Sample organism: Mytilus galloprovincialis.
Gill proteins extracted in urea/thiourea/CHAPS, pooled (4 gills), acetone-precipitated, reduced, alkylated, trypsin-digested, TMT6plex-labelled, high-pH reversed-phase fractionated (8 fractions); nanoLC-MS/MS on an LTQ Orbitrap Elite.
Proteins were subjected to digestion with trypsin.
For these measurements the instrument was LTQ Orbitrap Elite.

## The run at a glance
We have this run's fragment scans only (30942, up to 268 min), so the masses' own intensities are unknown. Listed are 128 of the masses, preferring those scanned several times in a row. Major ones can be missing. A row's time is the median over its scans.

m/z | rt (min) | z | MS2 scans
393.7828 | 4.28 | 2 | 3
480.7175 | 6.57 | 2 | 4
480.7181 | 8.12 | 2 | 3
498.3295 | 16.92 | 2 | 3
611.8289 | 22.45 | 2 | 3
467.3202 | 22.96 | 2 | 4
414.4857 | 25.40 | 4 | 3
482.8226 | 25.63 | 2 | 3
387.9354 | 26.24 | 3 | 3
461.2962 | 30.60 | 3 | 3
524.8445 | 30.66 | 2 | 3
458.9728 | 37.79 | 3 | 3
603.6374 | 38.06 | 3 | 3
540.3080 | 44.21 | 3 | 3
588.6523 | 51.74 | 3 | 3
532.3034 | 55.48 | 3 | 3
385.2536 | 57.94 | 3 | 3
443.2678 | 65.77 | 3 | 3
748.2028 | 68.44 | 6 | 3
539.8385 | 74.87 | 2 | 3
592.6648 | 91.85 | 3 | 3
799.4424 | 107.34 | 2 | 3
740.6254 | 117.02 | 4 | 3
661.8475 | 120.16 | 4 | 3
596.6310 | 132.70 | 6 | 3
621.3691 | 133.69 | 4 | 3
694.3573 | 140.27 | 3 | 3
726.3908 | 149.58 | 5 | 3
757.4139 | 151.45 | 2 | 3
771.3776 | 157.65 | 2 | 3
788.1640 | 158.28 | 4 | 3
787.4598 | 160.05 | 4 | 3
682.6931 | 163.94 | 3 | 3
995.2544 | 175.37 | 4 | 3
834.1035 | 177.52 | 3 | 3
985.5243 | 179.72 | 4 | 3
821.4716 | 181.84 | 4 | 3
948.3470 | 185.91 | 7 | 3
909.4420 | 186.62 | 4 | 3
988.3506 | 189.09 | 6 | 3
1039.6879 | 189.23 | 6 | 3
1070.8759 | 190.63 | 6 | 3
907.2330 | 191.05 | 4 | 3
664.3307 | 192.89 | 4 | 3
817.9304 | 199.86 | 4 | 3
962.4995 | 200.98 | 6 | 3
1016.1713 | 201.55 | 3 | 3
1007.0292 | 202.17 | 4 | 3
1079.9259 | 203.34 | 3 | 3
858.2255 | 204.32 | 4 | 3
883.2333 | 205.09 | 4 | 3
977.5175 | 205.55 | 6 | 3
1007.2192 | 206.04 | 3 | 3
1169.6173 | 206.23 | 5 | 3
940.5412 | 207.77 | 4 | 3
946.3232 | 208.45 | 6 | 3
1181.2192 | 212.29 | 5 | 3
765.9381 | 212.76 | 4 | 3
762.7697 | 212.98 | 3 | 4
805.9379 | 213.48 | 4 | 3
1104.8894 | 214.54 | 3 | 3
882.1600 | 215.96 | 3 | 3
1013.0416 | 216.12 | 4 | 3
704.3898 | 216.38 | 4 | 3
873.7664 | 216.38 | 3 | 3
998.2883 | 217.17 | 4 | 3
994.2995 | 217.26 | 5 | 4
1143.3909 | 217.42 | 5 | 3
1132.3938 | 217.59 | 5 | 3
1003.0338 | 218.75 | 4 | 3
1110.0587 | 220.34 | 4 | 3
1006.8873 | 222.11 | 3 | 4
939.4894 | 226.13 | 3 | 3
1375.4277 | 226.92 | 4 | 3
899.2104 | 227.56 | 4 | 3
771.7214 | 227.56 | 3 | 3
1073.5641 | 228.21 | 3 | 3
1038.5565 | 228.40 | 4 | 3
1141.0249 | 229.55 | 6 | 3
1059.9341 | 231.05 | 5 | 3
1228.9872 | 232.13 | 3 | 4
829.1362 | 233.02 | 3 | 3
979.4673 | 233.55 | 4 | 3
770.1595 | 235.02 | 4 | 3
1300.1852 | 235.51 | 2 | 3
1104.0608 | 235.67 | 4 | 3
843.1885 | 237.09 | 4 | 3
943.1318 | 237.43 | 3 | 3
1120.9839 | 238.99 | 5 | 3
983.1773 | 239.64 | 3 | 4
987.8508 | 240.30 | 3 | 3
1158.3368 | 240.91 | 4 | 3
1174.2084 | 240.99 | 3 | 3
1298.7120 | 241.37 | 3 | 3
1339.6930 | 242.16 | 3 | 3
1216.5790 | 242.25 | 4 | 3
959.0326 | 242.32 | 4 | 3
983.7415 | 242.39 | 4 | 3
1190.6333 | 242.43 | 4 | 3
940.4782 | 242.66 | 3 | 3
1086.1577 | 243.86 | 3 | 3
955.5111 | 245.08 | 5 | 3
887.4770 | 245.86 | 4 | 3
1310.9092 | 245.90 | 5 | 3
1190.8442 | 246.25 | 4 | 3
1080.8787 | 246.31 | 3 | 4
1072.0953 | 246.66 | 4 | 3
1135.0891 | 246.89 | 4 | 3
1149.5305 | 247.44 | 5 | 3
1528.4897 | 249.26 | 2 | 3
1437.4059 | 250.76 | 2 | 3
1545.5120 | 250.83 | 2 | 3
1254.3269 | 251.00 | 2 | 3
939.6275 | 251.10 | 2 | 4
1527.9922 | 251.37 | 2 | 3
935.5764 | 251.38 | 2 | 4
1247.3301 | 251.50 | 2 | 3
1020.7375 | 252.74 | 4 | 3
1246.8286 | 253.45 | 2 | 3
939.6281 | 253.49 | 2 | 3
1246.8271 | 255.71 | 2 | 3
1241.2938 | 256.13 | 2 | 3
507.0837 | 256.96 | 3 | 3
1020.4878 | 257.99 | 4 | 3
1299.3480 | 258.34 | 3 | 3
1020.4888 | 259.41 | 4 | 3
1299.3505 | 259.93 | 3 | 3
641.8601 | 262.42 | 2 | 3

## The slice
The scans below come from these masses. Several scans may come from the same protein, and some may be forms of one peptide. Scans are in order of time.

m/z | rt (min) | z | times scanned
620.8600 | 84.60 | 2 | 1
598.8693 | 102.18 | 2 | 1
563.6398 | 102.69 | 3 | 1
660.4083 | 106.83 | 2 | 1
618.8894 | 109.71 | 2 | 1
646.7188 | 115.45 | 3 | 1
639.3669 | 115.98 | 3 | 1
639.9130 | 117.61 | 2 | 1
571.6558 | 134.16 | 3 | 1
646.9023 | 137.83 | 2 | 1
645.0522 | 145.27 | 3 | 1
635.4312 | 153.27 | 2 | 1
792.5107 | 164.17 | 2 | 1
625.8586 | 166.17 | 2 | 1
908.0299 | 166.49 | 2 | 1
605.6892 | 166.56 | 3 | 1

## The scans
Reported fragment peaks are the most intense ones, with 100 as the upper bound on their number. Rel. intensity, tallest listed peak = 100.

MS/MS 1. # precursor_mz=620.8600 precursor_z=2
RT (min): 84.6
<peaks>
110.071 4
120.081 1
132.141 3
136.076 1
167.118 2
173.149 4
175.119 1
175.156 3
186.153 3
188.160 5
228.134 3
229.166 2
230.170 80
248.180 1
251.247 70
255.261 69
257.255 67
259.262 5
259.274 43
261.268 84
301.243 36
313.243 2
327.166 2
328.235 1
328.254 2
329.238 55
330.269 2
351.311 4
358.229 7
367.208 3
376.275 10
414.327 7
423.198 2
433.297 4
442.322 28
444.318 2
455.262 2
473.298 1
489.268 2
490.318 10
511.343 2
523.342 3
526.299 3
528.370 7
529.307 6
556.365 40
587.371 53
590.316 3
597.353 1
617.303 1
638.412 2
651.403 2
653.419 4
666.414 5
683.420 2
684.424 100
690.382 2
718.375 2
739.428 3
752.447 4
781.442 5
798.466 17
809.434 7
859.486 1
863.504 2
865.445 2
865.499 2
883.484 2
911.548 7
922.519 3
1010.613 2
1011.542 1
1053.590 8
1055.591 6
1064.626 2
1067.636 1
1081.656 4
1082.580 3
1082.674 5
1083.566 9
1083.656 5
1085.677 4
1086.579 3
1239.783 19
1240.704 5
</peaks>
Fragment assignments: 376.275 [y1+ +K[TMT6plex]], 433.297 [y2+ +G], 651.403 [y4+ +AF], 752.447 [y5+ +T], 883.484 [y6+ +M], 358.229 [b1+ +[TMT6plex]-Q], 489.268 [b2+ +M], 590.316 [b3+ +T], 865.445 [b6+ +AFG], 1240.704 [prec+], 120.081 [imm(F)], 230.170 [cleaved tag]
Possible peptides: {"[TMT6plex]-QMTAFGK[TMT6plex]": 0.90}
From: Uncharacterized protein (MGAL_10B039132, A0A8B6E984)

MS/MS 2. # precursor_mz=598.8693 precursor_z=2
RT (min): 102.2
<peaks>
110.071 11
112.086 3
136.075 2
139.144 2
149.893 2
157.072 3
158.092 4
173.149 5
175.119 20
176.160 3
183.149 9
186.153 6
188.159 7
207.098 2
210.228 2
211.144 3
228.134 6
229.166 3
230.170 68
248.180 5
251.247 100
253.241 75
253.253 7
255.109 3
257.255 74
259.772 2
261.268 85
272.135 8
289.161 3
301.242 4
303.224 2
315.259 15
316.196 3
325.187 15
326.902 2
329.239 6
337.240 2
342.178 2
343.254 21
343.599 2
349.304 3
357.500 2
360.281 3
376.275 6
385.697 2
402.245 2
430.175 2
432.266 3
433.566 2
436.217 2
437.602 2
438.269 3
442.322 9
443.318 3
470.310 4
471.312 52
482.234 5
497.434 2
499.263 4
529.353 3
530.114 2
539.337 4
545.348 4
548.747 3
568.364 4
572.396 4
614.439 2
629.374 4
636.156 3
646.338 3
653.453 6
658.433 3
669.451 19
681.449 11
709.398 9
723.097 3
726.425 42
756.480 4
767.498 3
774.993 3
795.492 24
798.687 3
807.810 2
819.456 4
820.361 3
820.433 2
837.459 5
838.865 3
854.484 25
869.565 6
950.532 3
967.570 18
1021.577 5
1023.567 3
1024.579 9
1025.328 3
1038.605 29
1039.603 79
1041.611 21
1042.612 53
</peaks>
Fragment assignments: 175.119 [y1+ +R], 289.161 [y2+ +N], 402.245 [y3+ +L], 629.374 [y5+ +IN], 726.425 [y6+ +P], 854.484 [y7+ +Q], 343.254 [b1+ +[TMT6plex]-L], 471.312 [b2+ +Q], 568.364 [b3+ +P], 681.449 [b4+ +I], 795.492 [b5+ +N], 158.092 [y1-NH3+], 272.135 [y2-NH3+], 499.263 [y4-NH3+], 709.398 [y6-NH3+], 837.459 [y7-NH3+], 315.259 [a1+], 443.318 [a2+], 653.453 [a4+], 767.498 [a5+], 325.187 [int. PIN], 342.178 [int. NLN], 438.269 [int. PINL], 112.086 [imm(R-NH3)], 230.170 [cleaved tag]
Possible peptides: {"[TMT6plex]-LQPINLNR": 0.99}
From: Cilia- and flagella-associated protein 69 ARM repeats domain-containing protein (MGAL_10B042401, A0A8B6CFP4)

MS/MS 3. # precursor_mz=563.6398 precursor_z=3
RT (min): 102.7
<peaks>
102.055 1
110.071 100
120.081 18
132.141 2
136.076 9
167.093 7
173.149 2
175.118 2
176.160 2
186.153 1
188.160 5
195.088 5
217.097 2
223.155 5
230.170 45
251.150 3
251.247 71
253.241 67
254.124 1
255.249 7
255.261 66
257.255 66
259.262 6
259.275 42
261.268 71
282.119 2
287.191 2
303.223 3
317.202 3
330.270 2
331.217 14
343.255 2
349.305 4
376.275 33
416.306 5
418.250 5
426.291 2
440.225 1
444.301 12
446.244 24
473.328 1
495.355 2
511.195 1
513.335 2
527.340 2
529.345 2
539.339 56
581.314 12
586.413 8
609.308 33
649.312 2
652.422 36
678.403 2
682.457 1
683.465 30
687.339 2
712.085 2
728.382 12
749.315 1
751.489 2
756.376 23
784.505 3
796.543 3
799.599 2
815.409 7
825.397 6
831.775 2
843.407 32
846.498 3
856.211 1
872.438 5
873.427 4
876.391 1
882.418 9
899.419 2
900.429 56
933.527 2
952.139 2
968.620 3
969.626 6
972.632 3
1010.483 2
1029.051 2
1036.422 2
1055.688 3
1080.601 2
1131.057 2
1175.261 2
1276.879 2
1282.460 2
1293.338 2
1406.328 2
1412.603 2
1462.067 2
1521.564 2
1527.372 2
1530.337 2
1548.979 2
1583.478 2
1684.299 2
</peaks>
Fragment assignments: 376.275 [y1+ +K[TMT6plex]], 539.339 [y2+ +Y], 652.422 [y3+ +L], 846.498 [y5+ +GH], 933.527 [y6+ +S], 1080.601 [y7+ +F], 317.202 [b1+ +[TMT6plex]-S], 446.244 [b2+ +E], 609.308 [b3+ +Y], 756.376 [b4+ +F], 843.407 [b5+ +S], 900.429 [b6+ +G], 825.397 [b5-H2O+], 882.418 [b6-H2O+], 418.250 [a2+], 581.314 [a3+], 728.382 [a4+], 815.409 [a5+], 872.438 [a6+], 167.093 [int. GH-CO], 195.088 [int. GH], 223.155 [int. HL-CO], 251.150 [int. HL], 282.119 [int. SGH], 102.055 [imm(E)], 110.071 [imm(H)], 120.081 [imm(F)], 136.076 [imm(Y)], 230.170 [cleaved tag]
Possible peptides: {"[TMT6plex]-SEYFSGHLYK[TMT6plex]": 0.99}
From: START domain-containing protein (MGAL_10B061317, A0A8B6H477)

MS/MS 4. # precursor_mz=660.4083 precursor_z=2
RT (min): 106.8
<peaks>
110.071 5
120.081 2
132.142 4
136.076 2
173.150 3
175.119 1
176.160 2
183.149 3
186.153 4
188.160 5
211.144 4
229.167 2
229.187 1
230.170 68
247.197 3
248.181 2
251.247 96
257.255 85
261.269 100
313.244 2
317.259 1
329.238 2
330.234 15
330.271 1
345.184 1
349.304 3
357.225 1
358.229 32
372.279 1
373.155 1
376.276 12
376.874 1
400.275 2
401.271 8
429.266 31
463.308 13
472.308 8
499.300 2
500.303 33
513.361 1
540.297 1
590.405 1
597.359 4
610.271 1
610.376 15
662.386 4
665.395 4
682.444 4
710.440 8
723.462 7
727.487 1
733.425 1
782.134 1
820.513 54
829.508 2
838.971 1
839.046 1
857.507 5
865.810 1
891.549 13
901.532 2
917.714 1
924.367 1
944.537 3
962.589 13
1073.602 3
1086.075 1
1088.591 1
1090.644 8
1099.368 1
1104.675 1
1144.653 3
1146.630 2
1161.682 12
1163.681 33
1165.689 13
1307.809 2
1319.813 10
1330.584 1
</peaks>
Fragment assignments: 376.276 [y1+ +K[TMT6plex]], 463.308 [y2+ +S], 610.376 [y3+ +F], 723.462 [y4+ +L], 820.513 [y5+ +P], 891.549 [y6+ +A], 962.589 [y7+ +A], 358.229 [b1+ +[TMT6plex]-Q], 429.266 [b2+ +A], 500.303 [b3+ +A], 597.359 [b4+ +P], 710.440 [b5+ +L], 857.507 [b6+ +F], 944.537 [b7+ +S], 330.234 [a1+], 401.271 [a2+], 472.308 [a3+], 682.444 [a5+], 829.508 [a6+], 1319.813 [prec+], 120.081 [imm(F)], 230.170 [cleaved tag]
Possible peptides: {"[TMT6plex]-QAAPLFSK[TMT6plex]": 0.99}
From: Apoptosis inhibitor 5 (MGAL_10B004225, A0A8B6BZA9)

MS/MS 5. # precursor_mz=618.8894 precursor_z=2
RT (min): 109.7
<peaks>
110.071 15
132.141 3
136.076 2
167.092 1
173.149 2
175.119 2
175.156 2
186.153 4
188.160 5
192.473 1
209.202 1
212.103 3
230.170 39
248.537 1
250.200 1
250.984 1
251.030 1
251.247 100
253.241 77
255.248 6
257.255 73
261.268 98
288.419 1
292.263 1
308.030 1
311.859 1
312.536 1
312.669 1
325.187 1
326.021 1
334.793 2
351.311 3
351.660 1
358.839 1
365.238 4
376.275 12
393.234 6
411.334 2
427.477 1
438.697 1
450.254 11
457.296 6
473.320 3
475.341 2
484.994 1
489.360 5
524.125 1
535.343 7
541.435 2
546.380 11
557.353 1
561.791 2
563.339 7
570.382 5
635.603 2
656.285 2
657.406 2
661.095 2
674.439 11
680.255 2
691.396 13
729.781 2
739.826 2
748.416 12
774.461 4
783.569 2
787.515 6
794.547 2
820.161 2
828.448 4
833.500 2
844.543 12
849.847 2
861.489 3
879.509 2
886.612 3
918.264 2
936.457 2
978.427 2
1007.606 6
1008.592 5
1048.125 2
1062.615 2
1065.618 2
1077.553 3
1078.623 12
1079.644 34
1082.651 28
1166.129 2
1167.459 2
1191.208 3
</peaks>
Fragment assignments: 376.275 [y1+ +K[TMT6plex]], 489.360 [y2+ +L], 546.380 [y3+ +G], 674.439 [y4+ +Q], 787.515 [y5+ +L], 844.543 [y6+ +G], 393.234 [b1+ +[TMT6plex]-Y], 450.254 [b2+ +G], 563.339 [b3+ +L], 691.396 [b4+ +Q], 748.416 [b5+ +G], 657.406 [y4-NH3+], 365.238 [a1+], 535.343 [a3+], 136.076 [imm(Y)], 230.170 [cleaved tag]
Possible peptides: {"[TMT6plex]-YGLQGLK[TMT6plex]": 0.99}
From: DnaJ homolog subfamily A member 2 (MGAL_10B049415, A0A8B6CJG7)

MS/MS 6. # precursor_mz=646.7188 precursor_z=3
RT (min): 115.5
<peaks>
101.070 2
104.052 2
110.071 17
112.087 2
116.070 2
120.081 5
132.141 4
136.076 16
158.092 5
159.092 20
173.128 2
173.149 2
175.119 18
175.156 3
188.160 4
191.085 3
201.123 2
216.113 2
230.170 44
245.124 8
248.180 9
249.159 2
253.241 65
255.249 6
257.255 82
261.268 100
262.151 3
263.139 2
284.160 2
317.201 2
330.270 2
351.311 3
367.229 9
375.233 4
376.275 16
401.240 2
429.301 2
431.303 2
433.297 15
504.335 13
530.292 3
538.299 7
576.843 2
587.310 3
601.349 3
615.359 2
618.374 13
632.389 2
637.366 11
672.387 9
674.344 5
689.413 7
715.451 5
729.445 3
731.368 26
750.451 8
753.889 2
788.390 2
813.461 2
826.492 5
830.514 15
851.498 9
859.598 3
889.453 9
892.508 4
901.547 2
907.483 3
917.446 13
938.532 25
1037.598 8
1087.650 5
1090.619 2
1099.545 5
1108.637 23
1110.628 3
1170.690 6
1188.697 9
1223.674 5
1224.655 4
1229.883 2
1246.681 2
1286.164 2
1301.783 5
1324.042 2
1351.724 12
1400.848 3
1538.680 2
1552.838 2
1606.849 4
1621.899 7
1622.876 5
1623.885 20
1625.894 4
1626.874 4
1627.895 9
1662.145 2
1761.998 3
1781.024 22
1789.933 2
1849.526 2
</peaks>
Fragment assignments: 175.119 [y1+ +R], 262.151 [y2+ +S], 375.233 [y3+ +I], 538.299 [y4+ +Y], 637.366 [y5+ +V], 750.451 [y6+ +I], 851.498 [y7+ +T], 938.532 [y8+ +S], 1037.598 [y9+ +V], 1108.637 [y10+ +A], 1223.674 [y11+ +D], 1351.724 [y12+ +Q], 830.514 [b3+ +[TMT6plex]-K[TMT6plex]QD], 901.547 [b4+ +A], 1087.650 [b6+ +VS], 1188.697 [b7+ +T], 1301.783 [b8+ +I], 1400.848 [b9+ +V], 158.092 [y1-NH3+], 245.124 [y2-NH3+], 1090.619 [y10-H2O+], 1170.690 [b7-H2O+], 401.240 [int. VSTI], 101.070 [imm(Q)], 112.087 [imm(R-NH3)], 136.076 [imm(Y)], 230.170 [cleaved tag]
Possible peptides: {"[TMT6plex]-K[TMT6plex]QDAVSTIVYISR": 0.99}
From: Aminopeptidase (MGAL_10B092216A, A0A8B6HNS1)

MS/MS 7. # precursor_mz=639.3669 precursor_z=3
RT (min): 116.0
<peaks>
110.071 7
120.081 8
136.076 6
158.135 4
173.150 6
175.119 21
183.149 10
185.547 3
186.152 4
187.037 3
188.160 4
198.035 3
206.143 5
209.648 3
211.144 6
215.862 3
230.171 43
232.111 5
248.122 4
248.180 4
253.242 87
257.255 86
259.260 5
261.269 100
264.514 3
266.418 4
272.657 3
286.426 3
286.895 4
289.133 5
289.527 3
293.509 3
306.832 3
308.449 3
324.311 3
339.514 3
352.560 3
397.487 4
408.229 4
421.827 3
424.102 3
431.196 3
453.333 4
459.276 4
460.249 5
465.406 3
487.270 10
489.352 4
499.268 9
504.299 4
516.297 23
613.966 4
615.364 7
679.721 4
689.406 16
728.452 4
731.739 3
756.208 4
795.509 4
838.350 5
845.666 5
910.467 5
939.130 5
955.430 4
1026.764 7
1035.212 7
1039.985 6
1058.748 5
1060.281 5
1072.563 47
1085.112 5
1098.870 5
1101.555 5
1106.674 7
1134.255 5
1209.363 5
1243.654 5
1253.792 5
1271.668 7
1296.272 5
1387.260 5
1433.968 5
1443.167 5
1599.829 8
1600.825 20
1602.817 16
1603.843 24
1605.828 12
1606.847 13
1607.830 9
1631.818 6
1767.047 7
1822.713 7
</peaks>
Fragment assignments: 175.119 [y1+ +R], 516.297 [y4+ +PLM], 615.364 [y5+ +V], 728.452 [y6+ +L], 1072.563 [y9+ +PSC[Carbamidomethyl]], 487.270 [b3+ +[TMT6plex]-GAE], 289.133 [y2-NH3+], 499.268 [y4-NH3+], 459.276 [a3+], 230.171 [cleaved tag]
Possible peptides: {"[TMT6plex]-GAEK[TMT6plex]PSC[Carbamidomethyl]LVPLMR": 0.90}
From: non-specific serine/threonine protein kinase (MGAL_10B007594, A0A8B6E3P0)

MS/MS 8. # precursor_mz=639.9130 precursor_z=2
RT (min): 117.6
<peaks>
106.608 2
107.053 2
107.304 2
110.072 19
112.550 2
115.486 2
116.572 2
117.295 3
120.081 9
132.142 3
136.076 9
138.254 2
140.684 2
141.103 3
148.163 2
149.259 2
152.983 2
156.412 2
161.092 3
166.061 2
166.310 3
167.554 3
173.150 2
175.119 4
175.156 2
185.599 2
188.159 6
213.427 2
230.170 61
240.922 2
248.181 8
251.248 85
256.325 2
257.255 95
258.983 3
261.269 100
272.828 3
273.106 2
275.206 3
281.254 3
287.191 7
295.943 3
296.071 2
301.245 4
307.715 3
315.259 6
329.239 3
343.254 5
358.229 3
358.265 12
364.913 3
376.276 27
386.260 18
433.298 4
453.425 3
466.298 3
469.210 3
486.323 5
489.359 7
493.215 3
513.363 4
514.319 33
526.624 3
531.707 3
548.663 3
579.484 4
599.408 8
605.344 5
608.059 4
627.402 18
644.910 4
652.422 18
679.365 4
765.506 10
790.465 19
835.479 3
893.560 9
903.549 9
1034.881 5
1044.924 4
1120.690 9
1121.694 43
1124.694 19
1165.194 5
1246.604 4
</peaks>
Fragment assignments: 376.276 [y1+ +K[TMT6plex]], 489.359 [y2+ +I], 652.422 [y3+ +Y], 765.506 [y4+ +I], 893.560 [y5+ +Q], 287.191 [b1+ +[TMT6plex]-G], 386.260 [b2+ +V], 514.319 [b3+ +Q], 627.402 [b4+ +I], 790.465 [b5+ +Y], 903.549 [b6+ +I], 358.265 [a2+], 486.323 [a3+], 599.408 [a4+], 136.076 [imm(Y)], 230.170 [cleaved tag]
Possible peptides: {"[TMT6plex]-GVQIYIK[TMT6plex]": 0.85, "anything else": 0.15}
From: Apoptosis inhibitor 5 (MGAL_10B004225, A0A8B6BZA9)

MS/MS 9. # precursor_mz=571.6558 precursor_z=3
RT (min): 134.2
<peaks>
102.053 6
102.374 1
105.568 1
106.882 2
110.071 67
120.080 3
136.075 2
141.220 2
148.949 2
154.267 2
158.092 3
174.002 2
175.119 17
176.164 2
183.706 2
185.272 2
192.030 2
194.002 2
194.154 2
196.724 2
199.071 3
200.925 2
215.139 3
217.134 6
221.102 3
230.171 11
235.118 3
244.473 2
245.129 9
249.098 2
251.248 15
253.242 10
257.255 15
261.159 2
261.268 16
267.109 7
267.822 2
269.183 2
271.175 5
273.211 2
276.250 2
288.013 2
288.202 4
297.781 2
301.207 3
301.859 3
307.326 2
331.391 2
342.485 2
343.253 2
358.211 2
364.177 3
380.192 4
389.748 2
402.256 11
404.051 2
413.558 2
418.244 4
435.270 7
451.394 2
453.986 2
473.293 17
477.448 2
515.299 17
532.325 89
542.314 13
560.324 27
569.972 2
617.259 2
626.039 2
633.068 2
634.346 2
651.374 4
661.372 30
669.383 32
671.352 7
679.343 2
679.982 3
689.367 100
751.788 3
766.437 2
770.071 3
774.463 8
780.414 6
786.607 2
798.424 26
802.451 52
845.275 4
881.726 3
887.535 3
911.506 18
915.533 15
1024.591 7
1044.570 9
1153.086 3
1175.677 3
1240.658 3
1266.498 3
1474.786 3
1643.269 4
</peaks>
Fragment assignments: 175.119 [y1+ +R], 288.202 [y2+ +L], 435.270 [y3+ +F], 532.325 [y4+ +P], 669.383 [y5+ +H], 798.424 [y6+ +E], 911.506 [y7+ +L], 1024.591 [y8+ +L], 1240.658 [y10+ +SE], 301.207 [b1+ +[TMT6plex]-A], 402.256 [b2+ +T], 473.293 [b3+ +A], 560.324 [b4+ +S], 689.367 [b5+ +E], 802.451 [b6+ +L], 915.533 [b7+ +L], 1044.570 [b8+ +E], 158.092 [y1-NH3+], 271.175 [y2-NH3+], 418.244 [y3-NH3+], 515.299 [y4-NH3+], 780.414 [y6-H2O+], 542.314 [b4-H2O+], 671.352 [b5-H2O+], 273.211 [a1+], 661.372 [a5+], 887.535 [a7+], 217.134 [int. PF-CO], 235.118 [int. HP], 245.129 [int. PF], 249.098 [int. EH-H2O], 261.159 [int. FL], 267.109 [int. EH], 358.211 [int. PFL], 380.192 [int. LEH], 110.071 [imm(H)], 120.080 [imm(F)], 230.171 [cleaved tag]
Possible peptides: {"[TMT6plex]-ATASELLEHPFLR": 0.99}
From: non-specific serine/threonine protein kinase (MGAL_10B007594, A0A8B6E3P0)

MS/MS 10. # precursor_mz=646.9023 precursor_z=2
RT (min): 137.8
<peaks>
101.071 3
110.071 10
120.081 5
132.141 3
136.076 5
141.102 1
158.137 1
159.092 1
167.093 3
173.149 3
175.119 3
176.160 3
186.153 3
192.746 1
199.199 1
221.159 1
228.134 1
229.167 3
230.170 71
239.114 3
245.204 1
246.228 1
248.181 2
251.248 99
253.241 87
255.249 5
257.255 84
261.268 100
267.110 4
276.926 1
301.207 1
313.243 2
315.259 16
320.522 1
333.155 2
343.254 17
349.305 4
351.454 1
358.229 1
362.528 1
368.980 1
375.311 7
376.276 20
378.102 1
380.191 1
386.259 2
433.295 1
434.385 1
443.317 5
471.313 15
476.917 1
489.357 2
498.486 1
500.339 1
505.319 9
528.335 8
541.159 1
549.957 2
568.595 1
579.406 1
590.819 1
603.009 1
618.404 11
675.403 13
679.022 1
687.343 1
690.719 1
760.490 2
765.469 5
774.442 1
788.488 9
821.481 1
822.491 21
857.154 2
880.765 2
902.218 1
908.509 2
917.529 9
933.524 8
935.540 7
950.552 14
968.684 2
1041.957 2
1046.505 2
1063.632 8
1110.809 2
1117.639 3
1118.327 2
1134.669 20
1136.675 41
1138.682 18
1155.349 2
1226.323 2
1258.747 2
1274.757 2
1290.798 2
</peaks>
Fragment assignments: 376.276 [y1+ +K[TMT6plex]], 505.319 [y2+ +E], 618.404 [y3+ +L], 765.469 [y4+ +F], 822.491 [y5+ +G], 950.552 [y6+ +Q], 343.254 [b1+ +[TMT6plex]-L], 471.313 [b2+ +Q], 528.335 [b3+ +G], 675.403 [b4+ +F], 788.488 [b5+ +L], 917.529 [b6+ +E], 933.524 [y6-NH3+], 315.259 [a1+], 443.317 [a2+], 500.339 [a3+], 760.490 [a5+], 333.155 [int. QGF], 101.071 [imm(Q)], 120.081 [imm(F)], 230.170 [cleaved tag]
Possible peptides: {"[TMT6plex]-LQGFLEK[TMT6plex]": 0.99}
From: non-specific serine/threonine protein kinase (MGAL_10B007594, A0A8B6E3P0)

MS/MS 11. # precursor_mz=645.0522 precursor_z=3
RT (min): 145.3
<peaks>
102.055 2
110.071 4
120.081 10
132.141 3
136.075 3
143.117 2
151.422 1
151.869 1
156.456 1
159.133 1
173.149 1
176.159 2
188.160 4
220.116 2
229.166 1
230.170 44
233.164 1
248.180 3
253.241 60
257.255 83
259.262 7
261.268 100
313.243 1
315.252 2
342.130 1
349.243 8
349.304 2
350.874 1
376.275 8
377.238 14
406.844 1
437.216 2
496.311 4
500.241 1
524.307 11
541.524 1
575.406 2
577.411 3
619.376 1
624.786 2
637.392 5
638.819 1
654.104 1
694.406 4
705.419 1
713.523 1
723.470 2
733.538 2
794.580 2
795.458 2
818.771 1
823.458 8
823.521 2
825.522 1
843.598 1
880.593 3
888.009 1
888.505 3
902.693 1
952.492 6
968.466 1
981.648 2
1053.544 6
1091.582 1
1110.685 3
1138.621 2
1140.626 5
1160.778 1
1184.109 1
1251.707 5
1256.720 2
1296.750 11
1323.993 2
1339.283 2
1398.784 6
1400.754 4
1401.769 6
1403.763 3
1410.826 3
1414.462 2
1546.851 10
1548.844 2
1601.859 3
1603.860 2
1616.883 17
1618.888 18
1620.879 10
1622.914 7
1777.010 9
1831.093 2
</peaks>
Fragment assignments: 376.275 [y1+ +K[TMT6plex]], 733.538 [y2+ +K[TMT6plex]], 880.593 [y3+ +F], 981.648 [y4+ +T], 1110.685 [y5+ +E], 1296.750 [y7+ +GE], 705.419 [y8++ +L], 377.238 [b1+ +[TMT6plex]-F], 524.307 [b2+ +F], 637.392 [b3+ +L], 694.406 [b4+ +G], 823.458 [b5+ +E], 952.492 [b6+ +E], 1053.544 [b7+ +T], 619.376 [b3-H2O+], 349.243 [a1+], 496.311 [a2+], 795.458 [a5+], 102.055 [imm(E)], 120.081 [imm(F)], 230.170 [cleaved tag]
Possible peptides: {"[TMT6plex]-FFLGEETFK[TMT6plex]K[TMT6plex]": 0.99}
From: Aminopeptidase (MGAL_10B092216A, A0A8B6HNS1)

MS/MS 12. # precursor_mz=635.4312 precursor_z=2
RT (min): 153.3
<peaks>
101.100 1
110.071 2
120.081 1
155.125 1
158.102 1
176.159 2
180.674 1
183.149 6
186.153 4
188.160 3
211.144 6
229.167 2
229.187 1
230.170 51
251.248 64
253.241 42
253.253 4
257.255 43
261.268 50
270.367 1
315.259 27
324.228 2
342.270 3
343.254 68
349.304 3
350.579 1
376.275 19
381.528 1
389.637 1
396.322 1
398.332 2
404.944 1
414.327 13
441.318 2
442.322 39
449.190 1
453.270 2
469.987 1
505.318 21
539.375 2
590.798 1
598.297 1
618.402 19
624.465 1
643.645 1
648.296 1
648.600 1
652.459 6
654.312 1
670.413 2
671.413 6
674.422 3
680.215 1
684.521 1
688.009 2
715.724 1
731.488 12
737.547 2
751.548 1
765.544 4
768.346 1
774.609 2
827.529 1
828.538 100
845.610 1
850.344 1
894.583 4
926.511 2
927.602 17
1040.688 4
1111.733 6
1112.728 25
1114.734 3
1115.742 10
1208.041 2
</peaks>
Fragment assignments: 376.275 [y1+ +K[TMT6plex]], 505.318 [y2+ +E], 618.402 [y3+ +L], 731.488 [y4+ +I], 828.538 [y5+ +P], 927.602 [y6+ +V], 343.254 [b1+ +[TMT6plex]-L], 442.322 [b2+ +V], 539.375 [b3+ +P], 652.459 [b4+ +I], 765.544 [b5+ +L], 894.583 [b6+ +E], 315.259 [a1+], 414.327 [a2+], 624.465 [a4+], 737.547 [a5+], 183.149 [int. PI-CO], 211.144 [int. PI], 324.228 [int. PIL], 453.270 [int. PILE], 230.170 [cleaved tag]
Possible peptides: {"[TMT6plex]-LVPILEK[TMT6plex]": 0.65, "anything else": 0.35}

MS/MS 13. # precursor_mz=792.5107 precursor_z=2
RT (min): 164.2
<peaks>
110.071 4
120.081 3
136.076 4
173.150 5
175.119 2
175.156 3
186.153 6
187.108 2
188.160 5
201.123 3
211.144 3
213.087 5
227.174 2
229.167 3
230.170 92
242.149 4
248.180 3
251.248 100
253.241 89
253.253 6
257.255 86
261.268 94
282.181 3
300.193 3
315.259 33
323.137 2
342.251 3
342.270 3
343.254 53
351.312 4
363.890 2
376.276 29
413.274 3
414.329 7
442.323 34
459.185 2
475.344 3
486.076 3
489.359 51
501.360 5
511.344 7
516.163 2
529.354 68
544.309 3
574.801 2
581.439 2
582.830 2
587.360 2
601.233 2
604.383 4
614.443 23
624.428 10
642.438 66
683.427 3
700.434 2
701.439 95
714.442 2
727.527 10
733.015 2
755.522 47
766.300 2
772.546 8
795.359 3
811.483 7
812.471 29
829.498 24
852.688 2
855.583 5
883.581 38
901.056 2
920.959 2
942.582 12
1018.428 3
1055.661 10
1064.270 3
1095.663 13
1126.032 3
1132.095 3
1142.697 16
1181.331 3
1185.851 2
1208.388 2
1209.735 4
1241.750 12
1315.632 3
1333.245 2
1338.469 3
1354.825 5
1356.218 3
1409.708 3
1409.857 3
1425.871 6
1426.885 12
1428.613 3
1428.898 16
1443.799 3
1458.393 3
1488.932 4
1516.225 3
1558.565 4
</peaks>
Fragment assignments: 376.276 [y1+ +K[TMT6plex]], 489.359 [y2+ +I], 604.383 [y3+ +D], 701.439 [y4+ +P], 829.498 [y5+ +Q], 942.582 [y6+ +I], 1055.661 [y7+ +L], 1142.697 [y8+ +S], 343.254 [b1+ +[TMT6plex]-L], 442.323 [b2+ +V], 529.354 [b3+ +S], 642.438 [b4+ +L], 755.522 [b5+ +I], 883.581 [b6+ +Q], 1095.663 [b8+ +PD], 587.360 [y3-NH3+], 683.427 [y4-H2O+], 811.483 [y5-H2O+], 812.471 [y5-NH3+], 511.344 [b3-H2O+], 624.428 [b4-H2O+], 315.259 [a1+], 414.329 [a2+], 501.360 [a3+], 614.443 [a4+], 727.527 [a5+], 855.583 [a6+], 187.108 [int. VS], 201.123 [int. SL], 213.087 [int. PD], 227.174 [int. LI], 242.149 [int. IQ], 282.181 [int. VSL-H2O], 300.193 [int. VSL], 413.274 [int. VSLI], 230.170 [cleaved tag]
Possible peptides: {"[TMT6plex]-LVSLIQPDIK[TMT6plex]": 0.99}
From: START domain-containing protein (MGAL_10B061317, A0A8B6H477)

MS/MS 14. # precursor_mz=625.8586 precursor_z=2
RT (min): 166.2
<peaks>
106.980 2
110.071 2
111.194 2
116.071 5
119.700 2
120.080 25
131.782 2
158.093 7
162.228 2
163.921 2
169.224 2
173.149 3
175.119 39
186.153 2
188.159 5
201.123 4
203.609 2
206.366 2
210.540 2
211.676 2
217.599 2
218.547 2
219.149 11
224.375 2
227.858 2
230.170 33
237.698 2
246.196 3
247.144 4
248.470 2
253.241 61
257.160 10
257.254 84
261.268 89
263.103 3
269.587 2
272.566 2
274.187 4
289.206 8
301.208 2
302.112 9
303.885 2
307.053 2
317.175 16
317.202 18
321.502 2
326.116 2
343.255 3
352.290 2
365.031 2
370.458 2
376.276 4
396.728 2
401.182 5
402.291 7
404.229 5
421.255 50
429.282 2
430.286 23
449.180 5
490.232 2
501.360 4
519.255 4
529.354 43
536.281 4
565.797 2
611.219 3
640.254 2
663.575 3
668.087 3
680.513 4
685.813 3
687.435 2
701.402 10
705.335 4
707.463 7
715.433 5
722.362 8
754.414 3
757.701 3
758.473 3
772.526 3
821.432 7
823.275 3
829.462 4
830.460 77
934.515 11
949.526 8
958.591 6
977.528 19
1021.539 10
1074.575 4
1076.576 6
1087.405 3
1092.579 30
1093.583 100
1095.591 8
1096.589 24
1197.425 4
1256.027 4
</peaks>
Fragment assignments: 175.119 [y1+ +R], 274.187 [y2+ +V], 421.255 [y3+ +F], 536.281 [y4+ +D], 722.362 [y5+ +W], 821.432 [y6+ +V], 934.515 [y7+ +L], 317.202 [b1+ +[TMT6plex]-S], 430.286 [b2+ +L], 529.354 [b3+ +V], 715.433 [b4+ +W], 830.460 [b5+ +D], 977.528 [b6+ +F], 158.093 [y1-NH3+], 257.160 [y2-NH3+], 404.229 [y3-NH3+], 519.255 [y4-NH3+], 705.335 [y5-NH3+], 289.206 [a1+], 402.291 [a2+], 501.360 [a3+], 687.435 [a4+], 401.182 [int. VWD], 449.180 [int. WDF], 120.080 [imm(F)], 230.170 [cleaved tag]
Possible peptides: {"[TMT6plex]-SLVWDFVR": 0.99}
From: Aminopeptidase (MGAL_10B092216A, A0A8B6HNS1)

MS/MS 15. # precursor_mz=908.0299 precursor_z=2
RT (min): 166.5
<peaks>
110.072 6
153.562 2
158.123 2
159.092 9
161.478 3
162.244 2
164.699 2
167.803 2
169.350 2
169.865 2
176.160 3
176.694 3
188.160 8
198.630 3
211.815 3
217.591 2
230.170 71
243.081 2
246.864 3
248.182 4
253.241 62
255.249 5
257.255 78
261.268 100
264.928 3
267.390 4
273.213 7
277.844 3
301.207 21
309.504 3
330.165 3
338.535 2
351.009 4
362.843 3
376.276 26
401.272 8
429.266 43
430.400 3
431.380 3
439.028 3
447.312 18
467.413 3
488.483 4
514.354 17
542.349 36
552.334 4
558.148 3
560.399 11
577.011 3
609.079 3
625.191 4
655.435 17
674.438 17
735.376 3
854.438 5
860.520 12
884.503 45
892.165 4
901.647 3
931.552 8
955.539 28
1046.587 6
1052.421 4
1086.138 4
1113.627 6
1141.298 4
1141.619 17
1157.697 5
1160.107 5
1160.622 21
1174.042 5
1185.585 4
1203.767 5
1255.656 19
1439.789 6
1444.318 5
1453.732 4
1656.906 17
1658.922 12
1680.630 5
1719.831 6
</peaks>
Fragment assignments: 376.276 [y1+ +K[TMT6plex]], 447.312 [y2+ +A], 560.399 [y3+ +L], 674.438 [y4+ +N], 860.520 [y5+ +W], 931.552 [y6+ +A], 1046.587 [y7+ +D], 1160.622 [y8+ +N], 301.207 [b1+ +[TMT6plex]-A], 429.266 [b2+ +Q], 542.349 [b3+ +I], 655.435 [b4+ +I], 884.503 [b6+ +ND], 955.539 [b7+ +A], 1141.619 [b8+ +W], 1255.656 [b9+ +N], 1439.789 [b11+ +LA], 273.213 [a1+], 401.272 [a2+], 514.354 [a3+], 1113.627 [a8+], 159.092 [imm(W)], 230.170 [cleaved tag]
Possible peptides: {"[TMT6plex]-AQIINDAWNLAK[TMT6plex]": 0.99}
From: Aminopeptidase (MGAL_10B092216A, A0A8B6HNS1)

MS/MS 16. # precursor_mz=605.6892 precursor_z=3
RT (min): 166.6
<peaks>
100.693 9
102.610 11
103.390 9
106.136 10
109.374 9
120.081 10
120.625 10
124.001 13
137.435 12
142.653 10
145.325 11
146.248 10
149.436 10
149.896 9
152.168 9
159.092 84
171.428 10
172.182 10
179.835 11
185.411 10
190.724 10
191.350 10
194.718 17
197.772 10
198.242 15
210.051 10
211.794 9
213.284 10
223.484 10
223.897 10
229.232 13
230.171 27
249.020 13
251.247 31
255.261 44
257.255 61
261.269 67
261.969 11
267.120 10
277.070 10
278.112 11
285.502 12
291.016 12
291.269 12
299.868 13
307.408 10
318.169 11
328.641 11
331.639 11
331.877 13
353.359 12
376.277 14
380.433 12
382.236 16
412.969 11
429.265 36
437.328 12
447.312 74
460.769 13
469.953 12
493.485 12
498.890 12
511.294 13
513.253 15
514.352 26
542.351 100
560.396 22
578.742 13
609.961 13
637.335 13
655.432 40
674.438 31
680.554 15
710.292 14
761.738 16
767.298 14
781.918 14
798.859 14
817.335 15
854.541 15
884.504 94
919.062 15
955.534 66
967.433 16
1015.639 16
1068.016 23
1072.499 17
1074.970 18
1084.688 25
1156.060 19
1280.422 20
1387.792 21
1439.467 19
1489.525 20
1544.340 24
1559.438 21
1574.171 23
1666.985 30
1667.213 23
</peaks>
Same neutral mass as scan 15, in a different charge state and at about the same time. Recurring here: scan 15's b3+, b4+, b6+, b7+, y1+, y2+, y3+ and y4+.
Fragment assignments: 376.277 [y1+ +K[TMT6plex]], 447.312 [y2+ +A], 560.396 [y3+ +L], 674.438 [y4+ +N], 429.265 [b2+ +[TMT6plex]-AQ], 542.351 [b3+ +I], 655.432 [b4+ +I], 884.504 [b6+ +ND], 955.534 [b7+ +A], 514.352 [a3+], 159.092 [imm(W)], 230.171 [cleaved tag]
Possible peptides: {"[TMT6plex]-AQIINDAWNLAK[TMT6plex]": 0.99}
From: Aminopeptidase (MGAL_10B092216A, A0A8B6HNS1)

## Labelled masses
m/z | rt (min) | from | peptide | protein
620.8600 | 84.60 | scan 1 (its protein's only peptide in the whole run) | [TMT6plex]-QMTAFGK[TMT6plex] | Uncharacterized protein (A0A8B6E984) (rests on one peptide)
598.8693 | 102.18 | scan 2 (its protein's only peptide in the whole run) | [TMT6plex]-LQPINLNR | Cilia- and flagella-associated protein 69 ARM repeats domain-containing protein (A0A8B6CFP4) (rests on one peptide)
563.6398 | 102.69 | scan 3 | [TMT6plex]-SEYFSGHLYK[TMT6plex] | START domain-containing protein (A0A8B6H477)
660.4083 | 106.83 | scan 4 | [TMT6plex]-QAAPLFSK[TMT6plex] | Apoptosis inhibitor 5 (A0A8B6BZA9)
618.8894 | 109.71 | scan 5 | [TMT6plex]-YGLQGLK[TMT6plex] | DnaJ homolog subfamily A member 2 (A0A8B6CJG7)
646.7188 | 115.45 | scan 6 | [TMT6plex]-K[TMT6plex]QDAVSTIVYISR | Aminopeptidase (A0A8B6HNS1)
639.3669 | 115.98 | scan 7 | [TMT6plex]-GAEK[TMT6plex]PSC[Carbamidomethyl]LVPLMR | non-specific serine/threonine protein kinase (A0A8B6E3P0)
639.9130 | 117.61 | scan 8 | [TMT6plex]-GVQIYIK[TMT6plex] | Apoptosis inhibitor 5 (A0A8B6BZA9)
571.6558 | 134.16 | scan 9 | [TMT6plex]-ATASELLEHPFLR | non-specific serine/threonine protein kinase (A0A8B6E3P0)
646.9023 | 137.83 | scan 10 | [TMT6plex]-LQGFLEK[TMT6plex] | non-specific serine/threonine protein kinase (A0A8B6E3P0)
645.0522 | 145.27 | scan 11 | [TMT6plex]-FFLGEETFK[TMT6plex]K[TMT6plex] | Aminopeptidase (A0A8B6HNS1)
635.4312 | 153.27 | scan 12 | [TMT6plex]-LVPILEK[TMT6plex] (uncertain) | -
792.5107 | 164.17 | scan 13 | [TMT6plex]-LVSLIQPDIK[TMT6plex] | START domain-containing protein (A0A8B6H477)
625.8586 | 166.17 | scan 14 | [TMT6plex]-SLVWDFVR | Aminopeptidase (A0A8B6HNS1)
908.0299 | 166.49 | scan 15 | [TMT6plex]-AQIINDAWNLAK[TMT6plex] | Aminopeptidase (A0A8B6HNS1)
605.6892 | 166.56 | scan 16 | [TMT6plex]-AQIINDAWNLAK[TMT6plex] | Aminopeptidase (A0A8B6HNS1)

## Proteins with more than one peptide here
- Scans 3 and 13: 2 peptides of START domain-containing protein (MGAL_10B061317, A0A8B6H477). These scans cover residues 45-54 and 173-182 of its 217 residues.
- Scans 4 and 8: 2 peptides of Apoptosis inhibitor 5 (MGAL_10B004225, A0A8B6BZA9). These scans cover residues 249-256 and 388-394 of its 468 residues.
- Scans 6, 11, 14, 15 and 16: 4 peptides of Aminopeptidase (MGAL_10B092216A, A0A8B6HNS1). These scans cover residues 464-473, 646-657, 839-851 and 857-864 of its 947 residues.
- Scans 7, 9 and 10: 3 peptides of non-specific serine/threonine protein kinase (MGAL_10B007594, A0A8B6E3P0). These scans cover residues 588-594 and 604-629 of its 636 residues.